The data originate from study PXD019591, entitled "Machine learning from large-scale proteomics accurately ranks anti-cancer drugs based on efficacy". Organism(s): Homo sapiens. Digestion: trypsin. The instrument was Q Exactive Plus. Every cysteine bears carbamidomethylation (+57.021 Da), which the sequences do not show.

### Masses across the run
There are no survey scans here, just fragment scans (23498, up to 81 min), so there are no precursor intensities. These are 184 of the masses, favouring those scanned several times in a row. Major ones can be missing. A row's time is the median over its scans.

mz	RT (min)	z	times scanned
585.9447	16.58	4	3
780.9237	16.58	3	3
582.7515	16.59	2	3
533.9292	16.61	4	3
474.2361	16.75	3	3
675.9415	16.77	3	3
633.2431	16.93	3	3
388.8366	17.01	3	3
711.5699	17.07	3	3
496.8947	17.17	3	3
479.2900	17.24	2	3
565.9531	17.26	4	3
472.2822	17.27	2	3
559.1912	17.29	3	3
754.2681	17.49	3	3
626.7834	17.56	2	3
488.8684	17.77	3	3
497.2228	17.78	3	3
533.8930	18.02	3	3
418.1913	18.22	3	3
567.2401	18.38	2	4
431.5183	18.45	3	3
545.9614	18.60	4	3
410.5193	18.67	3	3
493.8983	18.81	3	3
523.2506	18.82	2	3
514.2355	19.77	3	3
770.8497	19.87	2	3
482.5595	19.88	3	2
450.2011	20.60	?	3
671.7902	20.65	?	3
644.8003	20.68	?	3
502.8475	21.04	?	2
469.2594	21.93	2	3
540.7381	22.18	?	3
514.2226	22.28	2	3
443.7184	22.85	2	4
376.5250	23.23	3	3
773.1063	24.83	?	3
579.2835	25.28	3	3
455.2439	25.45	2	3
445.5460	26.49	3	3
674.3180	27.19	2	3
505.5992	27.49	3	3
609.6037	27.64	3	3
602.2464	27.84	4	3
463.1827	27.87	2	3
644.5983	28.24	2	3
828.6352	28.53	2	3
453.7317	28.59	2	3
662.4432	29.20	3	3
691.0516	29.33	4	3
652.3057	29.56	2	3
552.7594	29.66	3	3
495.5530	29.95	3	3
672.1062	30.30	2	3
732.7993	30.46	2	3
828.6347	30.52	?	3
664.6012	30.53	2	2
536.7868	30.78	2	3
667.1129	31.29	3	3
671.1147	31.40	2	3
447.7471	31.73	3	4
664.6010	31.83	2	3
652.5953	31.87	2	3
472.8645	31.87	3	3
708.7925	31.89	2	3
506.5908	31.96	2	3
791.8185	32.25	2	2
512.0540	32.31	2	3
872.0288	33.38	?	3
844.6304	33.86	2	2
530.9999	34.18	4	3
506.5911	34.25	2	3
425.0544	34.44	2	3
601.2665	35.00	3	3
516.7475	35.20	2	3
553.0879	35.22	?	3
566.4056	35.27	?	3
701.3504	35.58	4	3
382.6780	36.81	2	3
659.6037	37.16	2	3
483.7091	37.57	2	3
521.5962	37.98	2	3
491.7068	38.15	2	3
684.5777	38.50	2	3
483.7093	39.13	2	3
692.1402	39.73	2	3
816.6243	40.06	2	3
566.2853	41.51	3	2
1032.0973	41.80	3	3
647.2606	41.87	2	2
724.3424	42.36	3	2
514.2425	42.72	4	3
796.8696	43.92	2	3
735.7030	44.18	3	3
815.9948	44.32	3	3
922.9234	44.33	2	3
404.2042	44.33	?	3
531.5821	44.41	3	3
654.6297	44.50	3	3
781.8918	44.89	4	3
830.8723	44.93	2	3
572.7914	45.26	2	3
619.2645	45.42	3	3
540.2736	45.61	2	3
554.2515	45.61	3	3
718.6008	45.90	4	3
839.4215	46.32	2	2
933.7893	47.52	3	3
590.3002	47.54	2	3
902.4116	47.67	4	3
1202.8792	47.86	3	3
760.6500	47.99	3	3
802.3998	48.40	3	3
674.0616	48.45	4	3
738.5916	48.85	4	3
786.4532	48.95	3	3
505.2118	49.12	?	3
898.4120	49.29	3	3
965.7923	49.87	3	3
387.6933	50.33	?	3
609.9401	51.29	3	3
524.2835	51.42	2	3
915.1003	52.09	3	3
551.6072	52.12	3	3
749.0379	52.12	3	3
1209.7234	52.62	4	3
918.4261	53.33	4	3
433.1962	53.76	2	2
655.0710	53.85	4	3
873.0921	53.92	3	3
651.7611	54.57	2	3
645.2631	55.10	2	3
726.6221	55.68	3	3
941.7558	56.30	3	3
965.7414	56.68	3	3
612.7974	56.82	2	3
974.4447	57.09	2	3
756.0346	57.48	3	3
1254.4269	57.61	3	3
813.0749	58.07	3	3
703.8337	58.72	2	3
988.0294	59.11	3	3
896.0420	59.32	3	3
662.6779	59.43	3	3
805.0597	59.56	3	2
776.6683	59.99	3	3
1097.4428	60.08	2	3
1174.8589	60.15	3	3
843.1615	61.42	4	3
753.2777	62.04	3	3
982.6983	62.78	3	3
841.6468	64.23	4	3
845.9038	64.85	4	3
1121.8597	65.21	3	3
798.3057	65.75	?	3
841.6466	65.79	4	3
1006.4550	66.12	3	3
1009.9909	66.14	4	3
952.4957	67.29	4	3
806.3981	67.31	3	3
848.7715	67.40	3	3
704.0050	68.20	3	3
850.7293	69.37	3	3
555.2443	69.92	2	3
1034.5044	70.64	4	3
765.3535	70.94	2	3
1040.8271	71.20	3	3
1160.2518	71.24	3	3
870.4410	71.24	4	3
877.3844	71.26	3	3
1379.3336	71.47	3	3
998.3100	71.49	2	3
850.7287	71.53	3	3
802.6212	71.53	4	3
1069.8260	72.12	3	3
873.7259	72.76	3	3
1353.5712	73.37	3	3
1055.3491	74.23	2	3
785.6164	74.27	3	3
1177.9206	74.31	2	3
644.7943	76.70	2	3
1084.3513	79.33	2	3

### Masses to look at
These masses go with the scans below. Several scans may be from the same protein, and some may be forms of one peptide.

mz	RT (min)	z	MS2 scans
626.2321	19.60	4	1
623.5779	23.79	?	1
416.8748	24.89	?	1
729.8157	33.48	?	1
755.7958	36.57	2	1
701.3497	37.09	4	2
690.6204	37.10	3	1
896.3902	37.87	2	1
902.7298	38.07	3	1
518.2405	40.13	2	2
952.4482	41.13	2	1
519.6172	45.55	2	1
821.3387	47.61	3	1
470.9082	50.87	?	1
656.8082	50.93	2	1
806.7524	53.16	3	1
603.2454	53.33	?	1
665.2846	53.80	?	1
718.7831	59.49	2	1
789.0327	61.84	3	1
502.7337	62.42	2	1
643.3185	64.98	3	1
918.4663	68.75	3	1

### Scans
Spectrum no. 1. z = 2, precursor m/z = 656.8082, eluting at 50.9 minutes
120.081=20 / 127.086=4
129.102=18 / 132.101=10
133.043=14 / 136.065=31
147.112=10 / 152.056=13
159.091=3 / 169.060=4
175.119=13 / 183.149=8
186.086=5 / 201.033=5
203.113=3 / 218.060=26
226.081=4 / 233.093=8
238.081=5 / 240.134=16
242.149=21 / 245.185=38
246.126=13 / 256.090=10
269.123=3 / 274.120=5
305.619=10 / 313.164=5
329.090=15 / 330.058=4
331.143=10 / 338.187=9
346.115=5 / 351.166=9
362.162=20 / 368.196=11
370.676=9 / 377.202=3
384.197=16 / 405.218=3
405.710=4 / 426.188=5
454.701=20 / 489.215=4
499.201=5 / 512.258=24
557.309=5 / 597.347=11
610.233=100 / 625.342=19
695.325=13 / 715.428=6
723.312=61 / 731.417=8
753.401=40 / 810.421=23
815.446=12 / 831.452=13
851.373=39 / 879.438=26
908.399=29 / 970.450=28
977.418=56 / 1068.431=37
Ions assigned: y1 at 132.101; immonium C(cam) at 133.043; int QG at 186.086; int GC at 218.060; int QL at 242.149; y2 at 245.185; int CL-28 at 246.126; int CL at 274.120; b5^2 at 305.619; b3-98 at 313.164; int GCL at 331.143; int QGC at 346.115; b6^2 at 362.162; b7-98^2 at 377.202; b4-98 at 384.197; y3 at 405.218; b8-98^2 at 405.710; b7^2 at 426.188; b8^2 at 454.701; b5-98 at 512.258; b5 at 610.233; b6-98 at 625.342; a6 at 695.325; b6 at 723.312; b7-98 at 753.401; b8-98 at 810.421; y7 at 831.452; b7 at 851.373; b8 at 908.399; b9-98 at 970.450; b9 at 1068.431
What it could be:
- RSS[Phospho]AQLQGCLL | 60%
- RS[Phospho]SAQLQGCLL | 40%

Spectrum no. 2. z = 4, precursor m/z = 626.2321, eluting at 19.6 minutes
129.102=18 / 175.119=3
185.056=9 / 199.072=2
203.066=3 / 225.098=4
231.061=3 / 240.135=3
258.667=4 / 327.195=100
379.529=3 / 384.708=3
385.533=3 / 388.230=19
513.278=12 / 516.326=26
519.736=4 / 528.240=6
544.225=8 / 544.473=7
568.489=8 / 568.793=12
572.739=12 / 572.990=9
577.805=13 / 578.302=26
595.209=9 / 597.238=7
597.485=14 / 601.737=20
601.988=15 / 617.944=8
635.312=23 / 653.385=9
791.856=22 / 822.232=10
Ions assigned: y1 at 175.119; a2 at 203.066; int SH at 225.098; b2 at 231.061; y4^2 at 258.667; y5^2 at 327.195; y6^2 at 384.708; y9^3 at 385.533; y3 at 388.230; y8^2 at 513.278; y4 at 516.326; y9-18^2 at 568.793; y9^2 at 577.805; b6-98 at 595.209; p-98^4 at 601.737; p-98^4 13C at 601.988; y10^2 at 635.312; y5 at 653.385; y13-98^2 at 791.856; b7 at 822.232
What it could be:
- DDSHS[Phospho]AEDS[Phospho]EDEKEDHKNVR | 50%
- DDS[Phospho]HSAEDS[Phospho]EDEKEDHKNVR | 45%

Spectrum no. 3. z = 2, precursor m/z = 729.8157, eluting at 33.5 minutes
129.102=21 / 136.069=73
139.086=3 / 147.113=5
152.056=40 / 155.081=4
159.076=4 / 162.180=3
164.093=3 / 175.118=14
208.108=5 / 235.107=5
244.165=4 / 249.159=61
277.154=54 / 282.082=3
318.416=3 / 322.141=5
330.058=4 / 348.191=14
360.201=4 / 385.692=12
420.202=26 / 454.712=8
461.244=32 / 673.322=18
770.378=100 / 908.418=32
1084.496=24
Ions assigned: int AS at 159.076; y1 at 175.118; int YA at 235.107; a2 at 249.159; b2 at 277.154; int YAS at 322.141; b3 at 348.191; y3 at 360.201; y7^2 at 385.692; y8-98^2 at 420.202; y4 at 461.244; y6 at 673.322; y7 at 770.378; y11-98 at 1084.496
What it could be:
- IYASSS[Phospho]PPDTGQR | 80%
- IYAS[Phospho]SSPPDTGQR | 10%
- IYASS[Phospho]SPPDTGQR | 5%

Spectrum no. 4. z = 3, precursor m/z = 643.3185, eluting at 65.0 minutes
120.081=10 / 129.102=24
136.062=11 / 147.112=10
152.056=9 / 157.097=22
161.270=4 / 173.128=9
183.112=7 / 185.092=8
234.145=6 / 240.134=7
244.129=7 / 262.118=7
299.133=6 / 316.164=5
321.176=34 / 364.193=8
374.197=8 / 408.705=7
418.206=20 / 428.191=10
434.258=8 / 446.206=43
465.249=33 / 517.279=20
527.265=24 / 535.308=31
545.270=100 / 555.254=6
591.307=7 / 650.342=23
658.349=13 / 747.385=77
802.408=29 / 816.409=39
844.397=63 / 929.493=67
Ions assigned: immonium F at 120.081; y1-18 at 129.102; y1 at 147.112; a2 at 157.097; b2 at 185.092; y2 at 234.145; int SGV at 244.129; int GGF at 262.118; b4 at 299.133; y3 at 321.176; y7^2 at 374.197; y8-98^2 at 408.705; a5 at 418.206; b5-18 at 428.191; y4 at 434.258; b5 at 446.206; y9-98^2 at 465.249; a6 at 517.279; b6-18 at 527.265; y5 at 535.308; b6 at 545.270; y10-17^2 at 555.254; y6 at 650.342; b7 at 658.349; y7 at 747.385; b9 at 802.408; y8-98 at 816.409; y9-98 at 929.493
What it could be:
- PSGGFVISGVLS[Phospho]PDTISSK | 99%

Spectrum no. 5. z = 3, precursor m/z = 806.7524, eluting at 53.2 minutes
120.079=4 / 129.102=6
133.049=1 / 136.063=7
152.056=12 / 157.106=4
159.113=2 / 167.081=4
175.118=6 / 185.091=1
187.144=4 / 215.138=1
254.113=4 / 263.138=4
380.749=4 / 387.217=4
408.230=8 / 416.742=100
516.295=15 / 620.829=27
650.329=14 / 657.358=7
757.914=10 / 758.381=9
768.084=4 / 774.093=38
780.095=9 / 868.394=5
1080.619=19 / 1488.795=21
Ions assigned: immonium F at 120.079; int SP-18 at 167.081; b3-18^2 at 175.118; int SP at 185.091; y2 at 263.138; b7-17^2 at 408.230; b7^2 at 416.742; b12-98^2 at 620.829; y6 at 657.358; p-98^3 at 774.093; y10 at 1080.619; y15-98 at 1488.795
What it could be:
- RPLPRPDPQGGS[Phospho]PGLRPPISPF | 60%

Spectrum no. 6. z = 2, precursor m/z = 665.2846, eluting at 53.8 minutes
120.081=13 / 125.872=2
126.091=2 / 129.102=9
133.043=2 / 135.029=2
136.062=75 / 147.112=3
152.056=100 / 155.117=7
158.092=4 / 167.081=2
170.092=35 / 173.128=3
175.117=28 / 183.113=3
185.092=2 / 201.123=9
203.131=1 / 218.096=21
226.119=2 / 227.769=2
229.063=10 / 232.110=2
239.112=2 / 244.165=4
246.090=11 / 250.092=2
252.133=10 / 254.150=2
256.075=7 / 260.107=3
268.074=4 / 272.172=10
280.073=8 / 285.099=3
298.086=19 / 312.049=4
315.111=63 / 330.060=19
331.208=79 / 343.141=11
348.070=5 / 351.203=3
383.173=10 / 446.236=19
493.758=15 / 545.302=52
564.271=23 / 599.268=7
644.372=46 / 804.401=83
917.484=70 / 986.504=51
Ions assigned: immonium C(cam) at 133.043; y1-17 at 158.092; y1 at 175.117; a2 at 218.096; b2-17 at 229.063; int CV-28 at 232.110; b2 at 246.090; int CV at 260.107; b3-98 at 315.111; y3 at 331.208; y4 at 446.236; y9-98^2 at 493.758; y5 at 545.302; y6 at 644.372; y7 at 804.401; y8 at 917.484; y9-98 at 986.504
What it could be:
- NMS[Phospho]LCVVDGVR | 99%

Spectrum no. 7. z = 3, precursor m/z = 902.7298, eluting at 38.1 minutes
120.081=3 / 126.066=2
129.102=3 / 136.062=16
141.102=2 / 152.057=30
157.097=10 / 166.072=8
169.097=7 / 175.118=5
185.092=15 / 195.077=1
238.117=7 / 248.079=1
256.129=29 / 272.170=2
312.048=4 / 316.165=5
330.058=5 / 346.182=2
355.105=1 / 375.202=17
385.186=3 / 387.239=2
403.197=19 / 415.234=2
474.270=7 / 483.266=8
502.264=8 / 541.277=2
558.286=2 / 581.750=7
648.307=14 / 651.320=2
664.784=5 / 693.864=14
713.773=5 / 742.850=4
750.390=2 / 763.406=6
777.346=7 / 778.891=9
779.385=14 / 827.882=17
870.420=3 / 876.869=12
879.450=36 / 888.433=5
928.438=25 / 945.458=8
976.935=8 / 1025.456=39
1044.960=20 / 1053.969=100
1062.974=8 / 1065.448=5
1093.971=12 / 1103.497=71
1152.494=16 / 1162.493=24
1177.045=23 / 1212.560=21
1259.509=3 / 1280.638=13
Ions assigned: immonium F at 120.081; int PA-28 at 141.102; a2 at 157.097; int PA at 169.097; y1 at 175.118; b2 at 185.092; b3-18 at 238.117; b3 at 256.129; int PAF at 316.165; a4 at 375.202; b4-18 at 385.186; b4 at 403.197; int PAFV at 415.234; a5 at 474.270; b5 at 502.264; b6-18 at 541.277; y11^2 at 581.750; y7 at 648.307; y13-98^2 at 664.784; y13^2 at 713.773; y8 at 777.346; y19-98^2 at 976.935; y20-98^2 at 1025.456; y21-98^2 at 1053.969; y10 at 1065.448; y22-98^2 at 1103.497; y22^2 at 1152.494; y11 at 1162.493; y23-98^2 at 1177.045; y24-98^2 at 1212.560; b13 at 1280.638
What it could be:
- SPAFVGPGRPGEQPS[Phospho]PCQEGSQGGSR | 90%

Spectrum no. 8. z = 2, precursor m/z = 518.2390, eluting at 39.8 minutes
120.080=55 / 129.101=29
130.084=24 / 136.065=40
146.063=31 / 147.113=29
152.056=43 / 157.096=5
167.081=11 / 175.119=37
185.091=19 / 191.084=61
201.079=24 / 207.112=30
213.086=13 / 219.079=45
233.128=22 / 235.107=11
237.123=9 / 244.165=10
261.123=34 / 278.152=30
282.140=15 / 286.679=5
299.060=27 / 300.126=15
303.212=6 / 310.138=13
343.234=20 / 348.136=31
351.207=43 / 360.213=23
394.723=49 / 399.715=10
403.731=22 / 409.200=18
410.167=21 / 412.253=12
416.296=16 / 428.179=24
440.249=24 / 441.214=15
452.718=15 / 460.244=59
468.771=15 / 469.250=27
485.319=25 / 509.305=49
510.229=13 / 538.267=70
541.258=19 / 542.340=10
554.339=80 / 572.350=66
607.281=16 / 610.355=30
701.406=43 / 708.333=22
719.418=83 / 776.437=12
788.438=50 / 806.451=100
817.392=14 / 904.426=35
Ions assigned: immonium F at 120.080; y1 at 175.119; a2 at 191.084; b2 at 219.079; y5-98^2 at 286.679; y2 at 303.212; b3-18 at 348.136; y6-98^2 at 360.213; y7-98^2 at 403.731; y6^2 at 409.200; y3 at 416.296; y7^2 at 452.718; p-98^2 at 469.250; y4-98 at 485.319; y5-98 at 572.350; y6-98 at 719.418; y7-98 at 806.451; y6 at 817.392; y7 at 904.426
What it could be:
- MSFSS[Phospho]LKR | 95%

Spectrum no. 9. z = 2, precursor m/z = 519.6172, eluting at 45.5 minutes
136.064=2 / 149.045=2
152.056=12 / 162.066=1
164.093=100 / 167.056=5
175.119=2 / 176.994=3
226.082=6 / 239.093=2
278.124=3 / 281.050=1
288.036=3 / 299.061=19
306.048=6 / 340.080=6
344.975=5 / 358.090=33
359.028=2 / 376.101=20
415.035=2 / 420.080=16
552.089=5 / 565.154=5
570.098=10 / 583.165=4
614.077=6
Ions assigned: nothing assigned
What it could be: no confident match

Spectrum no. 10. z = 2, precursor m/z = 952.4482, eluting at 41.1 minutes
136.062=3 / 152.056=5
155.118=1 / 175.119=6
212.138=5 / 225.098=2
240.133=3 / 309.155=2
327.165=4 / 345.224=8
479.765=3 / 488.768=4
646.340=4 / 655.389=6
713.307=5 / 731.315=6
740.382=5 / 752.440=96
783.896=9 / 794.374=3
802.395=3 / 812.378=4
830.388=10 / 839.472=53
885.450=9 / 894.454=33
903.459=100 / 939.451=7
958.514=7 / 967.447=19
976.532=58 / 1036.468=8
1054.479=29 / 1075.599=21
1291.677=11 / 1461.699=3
Ions assigned: y1 at 175.119; int HS at 225.098; b3-98 at 240.133; int PPN at 309.155; b4-98 at 327.165; y3 at 345.224; y9-18^2 at 479.765; y9^2 at 488.768; y12^2 at 646.340; y6 at 655.389; b8-98 at 731.315; y14^2 at 740.382; y7 at 752.440; y15^2 at 783.896; b9-98 at 830.388; y8 at 839.472; p-98^2 at 903.459; y9-18 at 958.514; b10-98 at 967.447; y9 at 976.532; b11-98 at 1054.479; y10 at 1075.599; y12 at 1291.677; b15-98 at 1461.699
What it could be:
- GS[Phospho]ISSTSEVHSPPNVGLR | 90%
- GSIS[Phospho]STSEVHSPPNVGLR | 10%

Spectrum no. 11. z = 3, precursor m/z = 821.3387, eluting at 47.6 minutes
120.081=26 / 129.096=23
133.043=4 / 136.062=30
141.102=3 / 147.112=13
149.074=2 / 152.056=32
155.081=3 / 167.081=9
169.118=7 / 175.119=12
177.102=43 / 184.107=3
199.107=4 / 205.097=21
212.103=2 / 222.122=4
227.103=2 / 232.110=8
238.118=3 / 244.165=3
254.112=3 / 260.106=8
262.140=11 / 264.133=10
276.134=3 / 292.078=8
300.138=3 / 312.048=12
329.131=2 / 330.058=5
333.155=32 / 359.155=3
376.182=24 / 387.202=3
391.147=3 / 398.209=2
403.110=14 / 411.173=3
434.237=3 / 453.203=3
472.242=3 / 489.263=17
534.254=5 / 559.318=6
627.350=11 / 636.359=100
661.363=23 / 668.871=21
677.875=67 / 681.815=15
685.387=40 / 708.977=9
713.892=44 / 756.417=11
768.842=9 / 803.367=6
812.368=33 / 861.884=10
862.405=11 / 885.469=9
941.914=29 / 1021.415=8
Ions assigned: immonium F at 120.081; immonium C(cam) at 133.043; y1 at 147.112; a2 at 177.102; b2 at 205.097; y2 at 262.140; b3 at 333.155; y3-17 at 359.155; y3 at 376.182; int MCV at 391.147; y8-18^2 at 434.237; y4-17 at 472.242; y4 at 489.263; y6 at 685.387; y7 at 756.417; y8 at 885.469
What it could be:
- GFQMCVSSSSSS[Phospho]HDEAPVLNDK | 25%
- GFQMCVSSSSS[Phospho]SHDEAPVLNDK | 20%
- GFQMCVSSSS[Phospho]SSHDEAPVLNDK | 15%
- GFQMCVSSS[Phospho]SSSHDEAPVLNDK | 10%

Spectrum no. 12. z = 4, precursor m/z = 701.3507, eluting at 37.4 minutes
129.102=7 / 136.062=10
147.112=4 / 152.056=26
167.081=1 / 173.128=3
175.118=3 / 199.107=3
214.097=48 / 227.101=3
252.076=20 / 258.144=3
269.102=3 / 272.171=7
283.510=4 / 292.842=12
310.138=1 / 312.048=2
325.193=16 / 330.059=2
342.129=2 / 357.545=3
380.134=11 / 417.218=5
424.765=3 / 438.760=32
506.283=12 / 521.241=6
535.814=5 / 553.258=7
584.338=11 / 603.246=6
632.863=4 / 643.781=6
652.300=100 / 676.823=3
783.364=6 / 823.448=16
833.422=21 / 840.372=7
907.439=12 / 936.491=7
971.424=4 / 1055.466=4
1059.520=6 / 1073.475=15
Ions assigned: y1 at 175.118; y2 at 272.171; b8^3 at 292.842; b9^3 at 325.193; b10^3 at 357.545; y7^2 at 417.218; b8^2 at 438.760; y4 at 506.283; b10^2 at 535.814; b11^2 at 584.338; b12^2 at 632.863; b16-98^2 at 823.448; y7 at 833.422; b18-98^2 at 936.491; y9 at 1059.520
What it could be:
- RRPGAQPLPPPPPSQS[Phospho]PEPTEPHPR | 75%
- RRPGAQPLPPPPPS[Phospho]QSPEPTEPHPR | 15%

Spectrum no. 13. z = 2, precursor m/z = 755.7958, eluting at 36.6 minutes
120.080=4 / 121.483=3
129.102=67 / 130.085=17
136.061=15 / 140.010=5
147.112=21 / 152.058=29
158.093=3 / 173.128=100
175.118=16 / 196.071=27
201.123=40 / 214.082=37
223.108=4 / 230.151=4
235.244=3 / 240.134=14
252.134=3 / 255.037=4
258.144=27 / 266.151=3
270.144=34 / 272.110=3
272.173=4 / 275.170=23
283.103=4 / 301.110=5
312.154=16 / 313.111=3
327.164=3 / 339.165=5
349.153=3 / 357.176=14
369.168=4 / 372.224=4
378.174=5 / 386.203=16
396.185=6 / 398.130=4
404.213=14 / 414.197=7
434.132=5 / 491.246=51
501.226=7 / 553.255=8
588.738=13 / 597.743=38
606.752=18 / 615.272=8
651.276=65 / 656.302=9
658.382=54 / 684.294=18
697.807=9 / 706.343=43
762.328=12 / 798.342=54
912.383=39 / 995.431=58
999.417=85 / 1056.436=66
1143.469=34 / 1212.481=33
Ions assigned: immonium F at 120.080; y1-18 at 129.102; y1-17 at 130.085; y1 at 147.112; a2 at 173.128; b2 at 201.123; int S[Phospho]S at 255.037; y2-17 at 258.144; b3-98 at 270.144; y2 at 275.170; b4-98 at 357.176; y3-18 at 386.203; y3 at 404.213; b5-98 at 414.197; y4 at 491.246; b6-98 at 501.226; y11-98^2 at 606.752; b7-98 at 615.272; y5 at 651.276; y6 at 798.342; y7 at 912.383; y8 at 999.417; y9 at 1056.436; y10 at 1143.469; y11-98 at 1212.481
What it could be:
- SLS[Phospho]SGSNFCSEQK | 99%

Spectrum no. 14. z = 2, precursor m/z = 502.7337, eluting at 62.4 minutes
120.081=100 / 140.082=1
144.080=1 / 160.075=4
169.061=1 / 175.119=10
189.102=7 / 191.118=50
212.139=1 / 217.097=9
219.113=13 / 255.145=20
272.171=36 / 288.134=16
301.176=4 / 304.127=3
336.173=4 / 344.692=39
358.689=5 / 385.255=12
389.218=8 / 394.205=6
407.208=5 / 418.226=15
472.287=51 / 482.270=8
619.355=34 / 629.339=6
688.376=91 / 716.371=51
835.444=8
Ions assigned: immonium F at 120.081; y1 at 175.119; a2 at 191.118; b2 at 219.113; y2-17 at 255.145; y2 at 272.171; b3-98 at 288.134; y5-18^2 at 301.176; y6-98^2 at 344.692; y3 at 385.255; y7-98^2 at 418.226; y4 at 472.287; y5 at 619.355; y6-98 at 688.376; y7-98 at 835.444
What it could be:
- AFS[Phospho]FSLPR | 99%

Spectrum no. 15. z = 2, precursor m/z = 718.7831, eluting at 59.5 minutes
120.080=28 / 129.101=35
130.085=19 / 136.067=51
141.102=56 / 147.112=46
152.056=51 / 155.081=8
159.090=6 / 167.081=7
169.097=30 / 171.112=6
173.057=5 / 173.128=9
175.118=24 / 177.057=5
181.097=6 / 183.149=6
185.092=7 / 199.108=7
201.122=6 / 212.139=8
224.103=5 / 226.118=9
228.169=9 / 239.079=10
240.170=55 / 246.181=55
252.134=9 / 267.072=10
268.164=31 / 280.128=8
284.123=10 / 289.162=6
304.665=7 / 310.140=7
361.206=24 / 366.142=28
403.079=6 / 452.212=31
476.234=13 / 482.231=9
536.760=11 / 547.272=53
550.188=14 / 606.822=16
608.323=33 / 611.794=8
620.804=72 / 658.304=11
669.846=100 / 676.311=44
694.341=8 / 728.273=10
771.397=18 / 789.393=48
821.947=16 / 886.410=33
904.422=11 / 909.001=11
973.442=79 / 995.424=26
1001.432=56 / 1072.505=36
Ions assigned: y1-18 at 129.101; y1-17 at 130.085; y1 at 147.112; b2-98 at 169.097; y2-18 at 228.169; a2 at 239.079; y2 at 246.181; b2 at 267.072; b3-98 at 268.164; y3 at 361.206; b3 at 366.142; y4 at 476.234; y10-98^2 at 536.760; y5 at 547.272; b5-98 at 550.188; y6-18 at 658.304; y6 at 676.311; y7 at 789.393; y8-18 at 886.410; y8 at 904.422; y9-98 at 973.442; y10-98 at 1072.505
What it could be:
- S[Phospho]VVS[Phospho]DLEADDVK | 99%

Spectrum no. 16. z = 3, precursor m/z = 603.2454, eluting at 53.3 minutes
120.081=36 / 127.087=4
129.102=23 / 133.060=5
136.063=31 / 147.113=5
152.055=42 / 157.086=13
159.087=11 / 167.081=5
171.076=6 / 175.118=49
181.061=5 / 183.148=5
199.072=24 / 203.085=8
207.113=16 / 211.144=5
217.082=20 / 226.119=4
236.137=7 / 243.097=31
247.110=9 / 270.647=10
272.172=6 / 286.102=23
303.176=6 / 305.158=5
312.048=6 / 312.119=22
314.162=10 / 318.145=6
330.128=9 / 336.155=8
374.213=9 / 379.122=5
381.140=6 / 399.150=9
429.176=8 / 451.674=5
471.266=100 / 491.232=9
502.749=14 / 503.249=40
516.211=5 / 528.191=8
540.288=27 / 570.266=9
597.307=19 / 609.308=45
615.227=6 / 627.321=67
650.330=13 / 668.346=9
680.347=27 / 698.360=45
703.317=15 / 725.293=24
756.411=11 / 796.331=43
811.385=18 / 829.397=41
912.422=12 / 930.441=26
Ions assigned: immonium F at 120.081; y1 at 175.118; int ES-18 at 199.072; int MA at 203.085; int ES at 217.082; y4^2 at 236.137; b2 at 243.097; y5-98^2 at 270.647; y2 at 303.176; b3-18 at 312.119; y6-98^2 at 314.162; int SFT-18 at 318.145; b3 at 330.128; int SFT at 336.155; y3 at 374.213; b4-18 at 399.150; y4 at 471.266; b5-18 at 528.191; y5-98 at 540.288; b6-18 at 615.227; y6-98 at 627.321; y7-98 at 698.360; y6 at 725.293; y7 at 796.331; y8-98 at 829.397; y9-98 at 930.441
What it could be:
- [Acetyl]-AESSESFTMASS[Phospho]PAQR | 99%

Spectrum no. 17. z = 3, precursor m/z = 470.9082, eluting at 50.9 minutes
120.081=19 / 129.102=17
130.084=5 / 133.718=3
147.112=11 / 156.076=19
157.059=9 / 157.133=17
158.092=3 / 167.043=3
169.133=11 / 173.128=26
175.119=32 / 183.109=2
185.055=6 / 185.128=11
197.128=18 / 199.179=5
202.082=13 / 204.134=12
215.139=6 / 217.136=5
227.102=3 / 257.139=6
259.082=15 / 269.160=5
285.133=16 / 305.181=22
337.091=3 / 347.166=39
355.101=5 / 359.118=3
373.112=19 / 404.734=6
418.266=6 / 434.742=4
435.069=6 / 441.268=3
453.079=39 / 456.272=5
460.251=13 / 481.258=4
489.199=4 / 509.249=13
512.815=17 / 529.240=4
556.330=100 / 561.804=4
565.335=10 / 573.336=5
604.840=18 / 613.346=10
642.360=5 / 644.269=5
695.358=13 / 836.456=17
Ions assigned: y1-17 at 158.092; y1 at 175.119; b2-17 at 185.055; b2 at 202.082; y3 at 347.166; y8-98^2 at 456.272; y4 at 460.251; y9-98^2 at 512.815; y10-98^2 at 556.330; y9^2 at 561.804; y5 at 573.336; y6-98 at 642.360
What it could be:
- SNSLRLS[Phospho]LIGDR | 99%

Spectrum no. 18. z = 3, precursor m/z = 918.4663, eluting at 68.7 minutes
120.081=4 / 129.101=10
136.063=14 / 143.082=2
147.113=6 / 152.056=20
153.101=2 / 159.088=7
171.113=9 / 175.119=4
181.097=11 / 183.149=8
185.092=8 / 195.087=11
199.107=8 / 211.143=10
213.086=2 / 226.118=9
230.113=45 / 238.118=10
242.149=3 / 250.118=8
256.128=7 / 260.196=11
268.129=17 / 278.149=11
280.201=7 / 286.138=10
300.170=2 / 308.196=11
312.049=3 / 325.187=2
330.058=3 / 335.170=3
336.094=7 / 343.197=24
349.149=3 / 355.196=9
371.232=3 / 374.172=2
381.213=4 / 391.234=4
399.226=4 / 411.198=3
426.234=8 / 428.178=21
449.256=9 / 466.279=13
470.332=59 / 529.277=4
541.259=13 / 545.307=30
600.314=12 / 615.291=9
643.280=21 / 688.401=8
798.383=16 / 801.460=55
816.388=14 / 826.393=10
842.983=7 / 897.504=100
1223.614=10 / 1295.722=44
Ions assigned: nothing assigned
What it could be: not identified

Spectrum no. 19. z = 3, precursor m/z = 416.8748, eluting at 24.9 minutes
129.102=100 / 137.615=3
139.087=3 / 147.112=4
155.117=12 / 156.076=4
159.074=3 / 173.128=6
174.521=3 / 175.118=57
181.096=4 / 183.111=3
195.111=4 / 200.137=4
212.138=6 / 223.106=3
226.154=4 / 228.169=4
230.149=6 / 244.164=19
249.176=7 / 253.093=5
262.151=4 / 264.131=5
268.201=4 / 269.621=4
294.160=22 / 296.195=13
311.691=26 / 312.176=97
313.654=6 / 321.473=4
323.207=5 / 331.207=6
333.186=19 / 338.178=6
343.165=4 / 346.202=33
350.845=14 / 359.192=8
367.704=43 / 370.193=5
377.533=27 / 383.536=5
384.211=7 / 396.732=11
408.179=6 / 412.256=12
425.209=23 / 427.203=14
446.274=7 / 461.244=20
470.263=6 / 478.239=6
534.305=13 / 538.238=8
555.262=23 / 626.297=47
Ions assigned: y1 at 175.118; b2-18 at 212.138; b2 at 230.149; y4-17^2 at 269.621; y2 at 312.176; y5^2 at 313.654; y6^2 at 370.193; p-98^3 at 384.211; b4-98 at 412.256; y3 at 427.203; y8-98^2 at 461.244; y4-17 at 538.238; y4 at 555.262; y5 at 626.297
What it could be:
- TKS[Phospho]LIAQDHR | 95%

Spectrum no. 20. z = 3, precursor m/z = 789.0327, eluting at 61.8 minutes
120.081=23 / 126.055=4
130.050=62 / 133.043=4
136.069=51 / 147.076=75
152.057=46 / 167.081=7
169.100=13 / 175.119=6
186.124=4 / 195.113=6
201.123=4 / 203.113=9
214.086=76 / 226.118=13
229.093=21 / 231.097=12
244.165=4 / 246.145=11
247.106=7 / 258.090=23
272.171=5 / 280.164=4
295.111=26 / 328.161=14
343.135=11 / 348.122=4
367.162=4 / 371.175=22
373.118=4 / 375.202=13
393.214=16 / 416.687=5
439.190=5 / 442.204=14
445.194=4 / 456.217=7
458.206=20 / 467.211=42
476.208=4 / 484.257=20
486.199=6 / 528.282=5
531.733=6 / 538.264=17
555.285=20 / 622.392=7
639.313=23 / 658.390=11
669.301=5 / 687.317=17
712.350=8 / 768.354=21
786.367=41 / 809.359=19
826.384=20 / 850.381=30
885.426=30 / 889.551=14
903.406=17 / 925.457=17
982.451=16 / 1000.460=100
Ions assigned: nothing assigned
What it could be: unknown

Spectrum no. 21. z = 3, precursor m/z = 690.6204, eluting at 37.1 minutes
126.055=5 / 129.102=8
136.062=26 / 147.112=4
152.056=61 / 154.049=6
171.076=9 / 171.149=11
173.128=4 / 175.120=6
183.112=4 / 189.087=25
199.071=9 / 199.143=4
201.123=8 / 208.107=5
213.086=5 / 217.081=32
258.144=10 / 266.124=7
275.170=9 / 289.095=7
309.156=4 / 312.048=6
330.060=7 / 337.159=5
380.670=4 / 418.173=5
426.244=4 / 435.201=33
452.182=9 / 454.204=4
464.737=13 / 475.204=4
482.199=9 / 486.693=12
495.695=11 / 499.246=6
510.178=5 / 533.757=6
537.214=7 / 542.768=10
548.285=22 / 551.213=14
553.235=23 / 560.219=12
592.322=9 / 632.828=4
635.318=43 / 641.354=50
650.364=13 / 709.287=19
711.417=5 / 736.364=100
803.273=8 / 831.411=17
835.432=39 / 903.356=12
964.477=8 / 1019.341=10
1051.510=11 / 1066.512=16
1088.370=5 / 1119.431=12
Ions assigned: y1-18 at 129.102; y1 at 147.112; int VT-28 at 173.128; int VT-18 at 183.112; a2 at 189.087; b2-18 at 199.071; int VT at 201.123; int PD at 213.086; b2 at 217.081; y2-17 at 258.144; int AGH at 266.124; y2 at 275.170; int CQ at 289.095; y5-18^2 at 309.156; int AGHA at 337.159; y3-17 at 418.173; y3 at 435.201; a5 at 454.204; b5 at 482.199; b10^2 at 510.178; y4 at 548.285; b6 at 553.235; y5 at 635.318; b8-98 at 709.287; y6 at 736.364; y7 at 835.432; y8 at 964.477; b10 at 1019.341; y9 at 1051.510; b11-18 at 1088.370
What it could be:
- SEAGHASS[Phospho]PDSEVTSLCQK | 80%
- SEAGHAS[Phospho]SPDSEVTSLCQK | 15%

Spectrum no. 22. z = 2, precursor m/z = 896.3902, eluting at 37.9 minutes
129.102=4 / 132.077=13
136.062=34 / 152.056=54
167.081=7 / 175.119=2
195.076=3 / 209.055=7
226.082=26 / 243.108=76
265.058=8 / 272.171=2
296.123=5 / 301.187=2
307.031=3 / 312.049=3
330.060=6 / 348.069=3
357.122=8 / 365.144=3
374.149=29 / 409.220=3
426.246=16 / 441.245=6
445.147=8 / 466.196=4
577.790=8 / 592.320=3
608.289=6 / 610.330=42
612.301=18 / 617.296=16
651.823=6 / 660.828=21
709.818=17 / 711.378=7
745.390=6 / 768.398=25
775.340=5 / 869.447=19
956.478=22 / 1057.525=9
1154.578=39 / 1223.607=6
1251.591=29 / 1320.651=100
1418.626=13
Ions assigned: y1 at 175.119; b2-17 at 226.082; b2 at 243.108; int PS[Phospho] at 265.058; y2 at 272.171; b3-17 at 357.122; b3 at 374.149; y4-17 at 409.220; y4 at 426.246; y12^2 at 577.790; y6-18 at 592.320; y6 at 610.330; y13-98^2 at 612.301; y14-98^2 at 660.828; y14^2 at 709.818; y7 at 711.378; y8 at 768.398; y15^2 at 775.340; y9 at 869.447; y10 at 956.478; y11 at 1057.525; y12 at 1154.578; y13-98 at 1223.607; y14-98 at 1320.651; y14 at 1418.626
What it could be:
- NQMPS[Phospho]PTSTGTPSPGPR | 99%

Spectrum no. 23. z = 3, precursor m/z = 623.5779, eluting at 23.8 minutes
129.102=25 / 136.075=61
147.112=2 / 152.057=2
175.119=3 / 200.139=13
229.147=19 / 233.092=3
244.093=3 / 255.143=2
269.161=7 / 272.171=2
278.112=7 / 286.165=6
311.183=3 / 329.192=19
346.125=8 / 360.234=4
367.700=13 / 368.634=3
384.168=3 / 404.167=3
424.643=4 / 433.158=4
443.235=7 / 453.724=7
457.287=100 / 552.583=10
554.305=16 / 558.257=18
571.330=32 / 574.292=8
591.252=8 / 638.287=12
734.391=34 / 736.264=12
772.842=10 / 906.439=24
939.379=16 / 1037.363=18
Ions assigned: y1-18 at 129.102; immonium Y at 136.075; y1 at 147.112; b2 at 200.139; y4^2 at 229.147; int EN at 244.093; b3-98 at 269.161; int YN at 278.112; y5^2 at 286.165; int PGR at 311.183; y3 at 360.234; y6^2 at 367.700; b7-98^2 at 368.634; b8-98^2 at 433.158; y8^2 at 453.724; y4 at 457.287; y5-17 at 554.305; y5 at 571.330; y6 at 734.391; b7-98 at 736.264; y8 at 906.439; b10-98 at 1037.363
What it could be:
- KAS[Phospho]GS[Phospho]ENEGDYNPGRK | 99%

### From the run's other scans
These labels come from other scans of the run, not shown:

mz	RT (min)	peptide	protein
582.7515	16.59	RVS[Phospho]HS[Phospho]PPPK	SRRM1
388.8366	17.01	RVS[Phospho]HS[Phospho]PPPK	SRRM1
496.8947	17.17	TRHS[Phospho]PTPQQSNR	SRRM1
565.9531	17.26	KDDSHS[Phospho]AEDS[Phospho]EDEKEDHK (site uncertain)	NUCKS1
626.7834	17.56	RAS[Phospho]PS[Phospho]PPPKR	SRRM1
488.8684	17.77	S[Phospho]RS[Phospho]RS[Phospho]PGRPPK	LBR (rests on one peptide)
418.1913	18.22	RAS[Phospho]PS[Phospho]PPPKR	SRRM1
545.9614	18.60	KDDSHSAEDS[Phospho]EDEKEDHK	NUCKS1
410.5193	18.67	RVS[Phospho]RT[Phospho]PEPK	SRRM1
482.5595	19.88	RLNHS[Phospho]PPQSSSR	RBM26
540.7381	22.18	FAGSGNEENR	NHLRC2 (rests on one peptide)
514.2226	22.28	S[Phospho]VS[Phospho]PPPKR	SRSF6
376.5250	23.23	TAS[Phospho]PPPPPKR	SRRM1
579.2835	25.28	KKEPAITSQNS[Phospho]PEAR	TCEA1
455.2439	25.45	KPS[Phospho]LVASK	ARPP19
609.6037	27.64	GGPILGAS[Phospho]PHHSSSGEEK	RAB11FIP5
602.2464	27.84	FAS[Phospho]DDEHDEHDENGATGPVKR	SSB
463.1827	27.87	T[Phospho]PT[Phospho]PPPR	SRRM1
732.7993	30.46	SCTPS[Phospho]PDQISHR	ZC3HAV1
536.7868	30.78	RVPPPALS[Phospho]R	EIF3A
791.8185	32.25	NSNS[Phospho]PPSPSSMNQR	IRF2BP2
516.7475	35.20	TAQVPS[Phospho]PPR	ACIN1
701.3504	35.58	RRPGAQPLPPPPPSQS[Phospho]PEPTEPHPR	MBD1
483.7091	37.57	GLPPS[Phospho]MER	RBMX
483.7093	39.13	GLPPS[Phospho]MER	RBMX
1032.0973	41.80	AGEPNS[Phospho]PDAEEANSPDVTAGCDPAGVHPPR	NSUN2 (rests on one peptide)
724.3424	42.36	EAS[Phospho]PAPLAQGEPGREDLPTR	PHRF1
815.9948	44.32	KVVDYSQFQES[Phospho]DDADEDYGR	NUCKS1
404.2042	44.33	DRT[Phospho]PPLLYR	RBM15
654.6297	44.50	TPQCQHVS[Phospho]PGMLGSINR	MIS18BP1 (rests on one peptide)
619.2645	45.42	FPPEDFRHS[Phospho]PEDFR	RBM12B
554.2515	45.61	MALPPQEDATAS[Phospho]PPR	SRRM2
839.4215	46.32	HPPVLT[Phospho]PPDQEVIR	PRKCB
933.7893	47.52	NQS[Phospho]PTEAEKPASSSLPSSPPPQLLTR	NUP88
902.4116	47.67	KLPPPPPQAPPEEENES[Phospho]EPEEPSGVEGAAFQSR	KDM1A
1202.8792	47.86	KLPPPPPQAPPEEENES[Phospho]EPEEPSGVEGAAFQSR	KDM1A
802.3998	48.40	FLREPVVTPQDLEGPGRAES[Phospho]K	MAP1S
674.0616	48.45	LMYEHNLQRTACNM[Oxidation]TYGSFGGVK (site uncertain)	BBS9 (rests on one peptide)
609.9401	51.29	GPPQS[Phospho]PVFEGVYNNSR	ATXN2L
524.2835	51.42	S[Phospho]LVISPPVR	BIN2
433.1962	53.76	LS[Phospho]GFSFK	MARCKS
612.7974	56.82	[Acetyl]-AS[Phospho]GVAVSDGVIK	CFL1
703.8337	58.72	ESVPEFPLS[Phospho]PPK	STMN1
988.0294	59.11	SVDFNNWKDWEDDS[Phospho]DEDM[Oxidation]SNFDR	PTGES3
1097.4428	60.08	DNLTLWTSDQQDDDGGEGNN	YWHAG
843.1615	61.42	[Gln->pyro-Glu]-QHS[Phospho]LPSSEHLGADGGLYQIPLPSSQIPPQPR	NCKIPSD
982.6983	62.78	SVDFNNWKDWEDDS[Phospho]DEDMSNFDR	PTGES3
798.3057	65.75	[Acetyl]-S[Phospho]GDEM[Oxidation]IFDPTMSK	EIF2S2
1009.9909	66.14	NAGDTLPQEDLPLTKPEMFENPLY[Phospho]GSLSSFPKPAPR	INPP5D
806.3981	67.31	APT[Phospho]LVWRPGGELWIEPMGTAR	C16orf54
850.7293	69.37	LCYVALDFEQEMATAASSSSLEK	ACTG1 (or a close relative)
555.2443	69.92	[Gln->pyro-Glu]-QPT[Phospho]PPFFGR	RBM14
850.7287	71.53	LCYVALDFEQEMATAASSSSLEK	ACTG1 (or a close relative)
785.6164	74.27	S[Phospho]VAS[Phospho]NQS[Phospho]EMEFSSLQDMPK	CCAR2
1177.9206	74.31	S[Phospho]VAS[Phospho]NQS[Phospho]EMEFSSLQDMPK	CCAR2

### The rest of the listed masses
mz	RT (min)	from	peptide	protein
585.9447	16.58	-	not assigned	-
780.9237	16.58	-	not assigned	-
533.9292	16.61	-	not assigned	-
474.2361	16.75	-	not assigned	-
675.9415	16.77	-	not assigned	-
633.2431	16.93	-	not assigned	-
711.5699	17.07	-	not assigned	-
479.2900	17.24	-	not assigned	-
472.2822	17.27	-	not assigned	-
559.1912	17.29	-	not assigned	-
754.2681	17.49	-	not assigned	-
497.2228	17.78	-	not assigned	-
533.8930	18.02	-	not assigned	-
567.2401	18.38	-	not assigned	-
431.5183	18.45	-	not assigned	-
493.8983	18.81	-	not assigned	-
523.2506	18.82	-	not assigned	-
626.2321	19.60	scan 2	DDSHS[Phospho]AEDS[Phospho]EDEKEDHKNVR (site uncertain)	NUCKS1
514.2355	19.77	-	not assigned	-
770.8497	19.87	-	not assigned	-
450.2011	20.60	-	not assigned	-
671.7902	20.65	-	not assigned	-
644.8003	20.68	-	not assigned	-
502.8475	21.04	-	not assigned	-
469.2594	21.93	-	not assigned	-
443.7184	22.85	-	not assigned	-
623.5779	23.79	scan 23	KAS[Phospho]GS[Phospho]ENEGDYNPGRK	TOP2B
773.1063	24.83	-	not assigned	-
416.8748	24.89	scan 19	TKS[Phospho]LIAQDHR	ARHGEF10
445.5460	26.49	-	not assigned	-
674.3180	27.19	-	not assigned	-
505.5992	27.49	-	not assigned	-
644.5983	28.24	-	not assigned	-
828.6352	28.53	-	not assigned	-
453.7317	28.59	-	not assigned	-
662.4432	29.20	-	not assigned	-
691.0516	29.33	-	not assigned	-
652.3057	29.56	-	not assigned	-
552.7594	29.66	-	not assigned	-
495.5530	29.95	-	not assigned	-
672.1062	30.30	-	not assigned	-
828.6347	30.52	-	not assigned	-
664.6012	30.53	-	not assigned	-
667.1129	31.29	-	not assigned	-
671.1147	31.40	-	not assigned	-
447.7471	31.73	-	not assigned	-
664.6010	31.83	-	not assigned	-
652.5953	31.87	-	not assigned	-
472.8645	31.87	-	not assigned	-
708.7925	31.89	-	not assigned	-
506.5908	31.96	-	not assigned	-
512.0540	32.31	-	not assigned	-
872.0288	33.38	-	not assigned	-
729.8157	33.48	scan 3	IYASSS[Phospho]PPDTGQR (site uncertain)	PRKAG2
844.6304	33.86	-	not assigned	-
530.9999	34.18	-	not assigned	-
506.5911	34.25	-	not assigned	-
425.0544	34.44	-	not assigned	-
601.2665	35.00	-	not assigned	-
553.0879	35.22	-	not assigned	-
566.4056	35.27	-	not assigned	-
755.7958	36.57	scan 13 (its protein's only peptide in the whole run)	SLS[Phospho]SGSNFCSEQK	MBD4 (rests on one peptide)
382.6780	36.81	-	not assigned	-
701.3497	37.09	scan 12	RRPGAQPLPPPPPSQS[Phospho]PEPTEPHPR (site uncertain)	MBD1
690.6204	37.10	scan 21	SEAGHASS[Phospho]PDSEVTSLCQK (site uncertain)	ZCCHC8
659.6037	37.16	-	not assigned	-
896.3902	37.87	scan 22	NQMPS[Phospho]PTSTGTPSPGPR	RIPK3
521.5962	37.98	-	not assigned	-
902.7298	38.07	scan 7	SPAFVGPGRPGEQPS[Phospho]PCQEGSQGGSR	CIC
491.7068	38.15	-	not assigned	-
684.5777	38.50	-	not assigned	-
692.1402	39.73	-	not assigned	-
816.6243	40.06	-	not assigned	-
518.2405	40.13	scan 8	MSFSS[Phospho]LKR	NF2
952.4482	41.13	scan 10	GS[Phospho]ISSTSEVHSPPNVGLR (site uncertain)	PHIP
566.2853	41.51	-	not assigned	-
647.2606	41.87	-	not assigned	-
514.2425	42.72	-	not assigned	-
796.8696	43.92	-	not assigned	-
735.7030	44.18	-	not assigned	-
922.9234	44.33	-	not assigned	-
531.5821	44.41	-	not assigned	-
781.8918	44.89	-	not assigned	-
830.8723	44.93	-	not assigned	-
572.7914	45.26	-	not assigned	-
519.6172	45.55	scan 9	not assigned	-
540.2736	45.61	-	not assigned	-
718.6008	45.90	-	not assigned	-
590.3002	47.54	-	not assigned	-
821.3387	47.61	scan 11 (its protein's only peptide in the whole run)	GFQMCVSSSSSS[Phospho]HDEAPVLNDK (only a guess)	C16orf74, if the peptide is right (rests on one peptide)
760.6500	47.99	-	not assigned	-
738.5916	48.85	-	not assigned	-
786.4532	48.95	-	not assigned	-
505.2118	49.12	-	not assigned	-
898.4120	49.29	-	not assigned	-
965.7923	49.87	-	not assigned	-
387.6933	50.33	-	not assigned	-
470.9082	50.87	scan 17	SNSLRLS[Phospho]LIGDR	FRYL
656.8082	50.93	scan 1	RSS[Phospho]AQLQGCLL (site uncertain)	DGKZ
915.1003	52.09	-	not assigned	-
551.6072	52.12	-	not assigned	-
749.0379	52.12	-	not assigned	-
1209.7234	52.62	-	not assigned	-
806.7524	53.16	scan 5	RPLPRPDPQGGS[Phospho]PGLRPPISPF (uncertain)	CBX6, if the peptide is right
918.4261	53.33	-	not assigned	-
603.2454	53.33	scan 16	[Acetyl]-AESSESFTMASS[Phospho]PAQR	MCM2
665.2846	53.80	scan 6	NMS[Phospho]LCVVDGVR	SH2B2
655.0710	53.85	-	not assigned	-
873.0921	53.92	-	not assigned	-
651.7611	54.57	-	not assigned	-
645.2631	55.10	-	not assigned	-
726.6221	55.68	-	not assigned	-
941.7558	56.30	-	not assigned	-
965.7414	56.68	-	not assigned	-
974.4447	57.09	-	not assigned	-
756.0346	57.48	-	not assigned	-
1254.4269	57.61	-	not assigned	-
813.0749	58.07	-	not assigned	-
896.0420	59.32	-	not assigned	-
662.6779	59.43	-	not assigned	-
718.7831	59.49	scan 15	S[Phospho]VVS[Phospho]DLEADDVK	TOP2A
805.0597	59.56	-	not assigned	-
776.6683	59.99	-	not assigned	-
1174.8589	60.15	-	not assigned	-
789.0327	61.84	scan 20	not assigned	-
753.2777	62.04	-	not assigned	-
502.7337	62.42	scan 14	AFS[Phospho]FSLPR	RASGRP2
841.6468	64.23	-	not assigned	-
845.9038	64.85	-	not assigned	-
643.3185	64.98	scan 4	PSGGFVISGVLS[Phospho]PDTISSK	CENPC
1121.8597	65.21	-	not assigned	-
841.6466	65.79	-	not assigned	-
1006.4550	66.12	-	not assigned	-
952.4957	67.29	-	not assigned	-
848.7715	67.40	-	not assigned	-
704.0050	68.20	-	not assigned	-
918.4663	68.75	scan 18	not assigned	-
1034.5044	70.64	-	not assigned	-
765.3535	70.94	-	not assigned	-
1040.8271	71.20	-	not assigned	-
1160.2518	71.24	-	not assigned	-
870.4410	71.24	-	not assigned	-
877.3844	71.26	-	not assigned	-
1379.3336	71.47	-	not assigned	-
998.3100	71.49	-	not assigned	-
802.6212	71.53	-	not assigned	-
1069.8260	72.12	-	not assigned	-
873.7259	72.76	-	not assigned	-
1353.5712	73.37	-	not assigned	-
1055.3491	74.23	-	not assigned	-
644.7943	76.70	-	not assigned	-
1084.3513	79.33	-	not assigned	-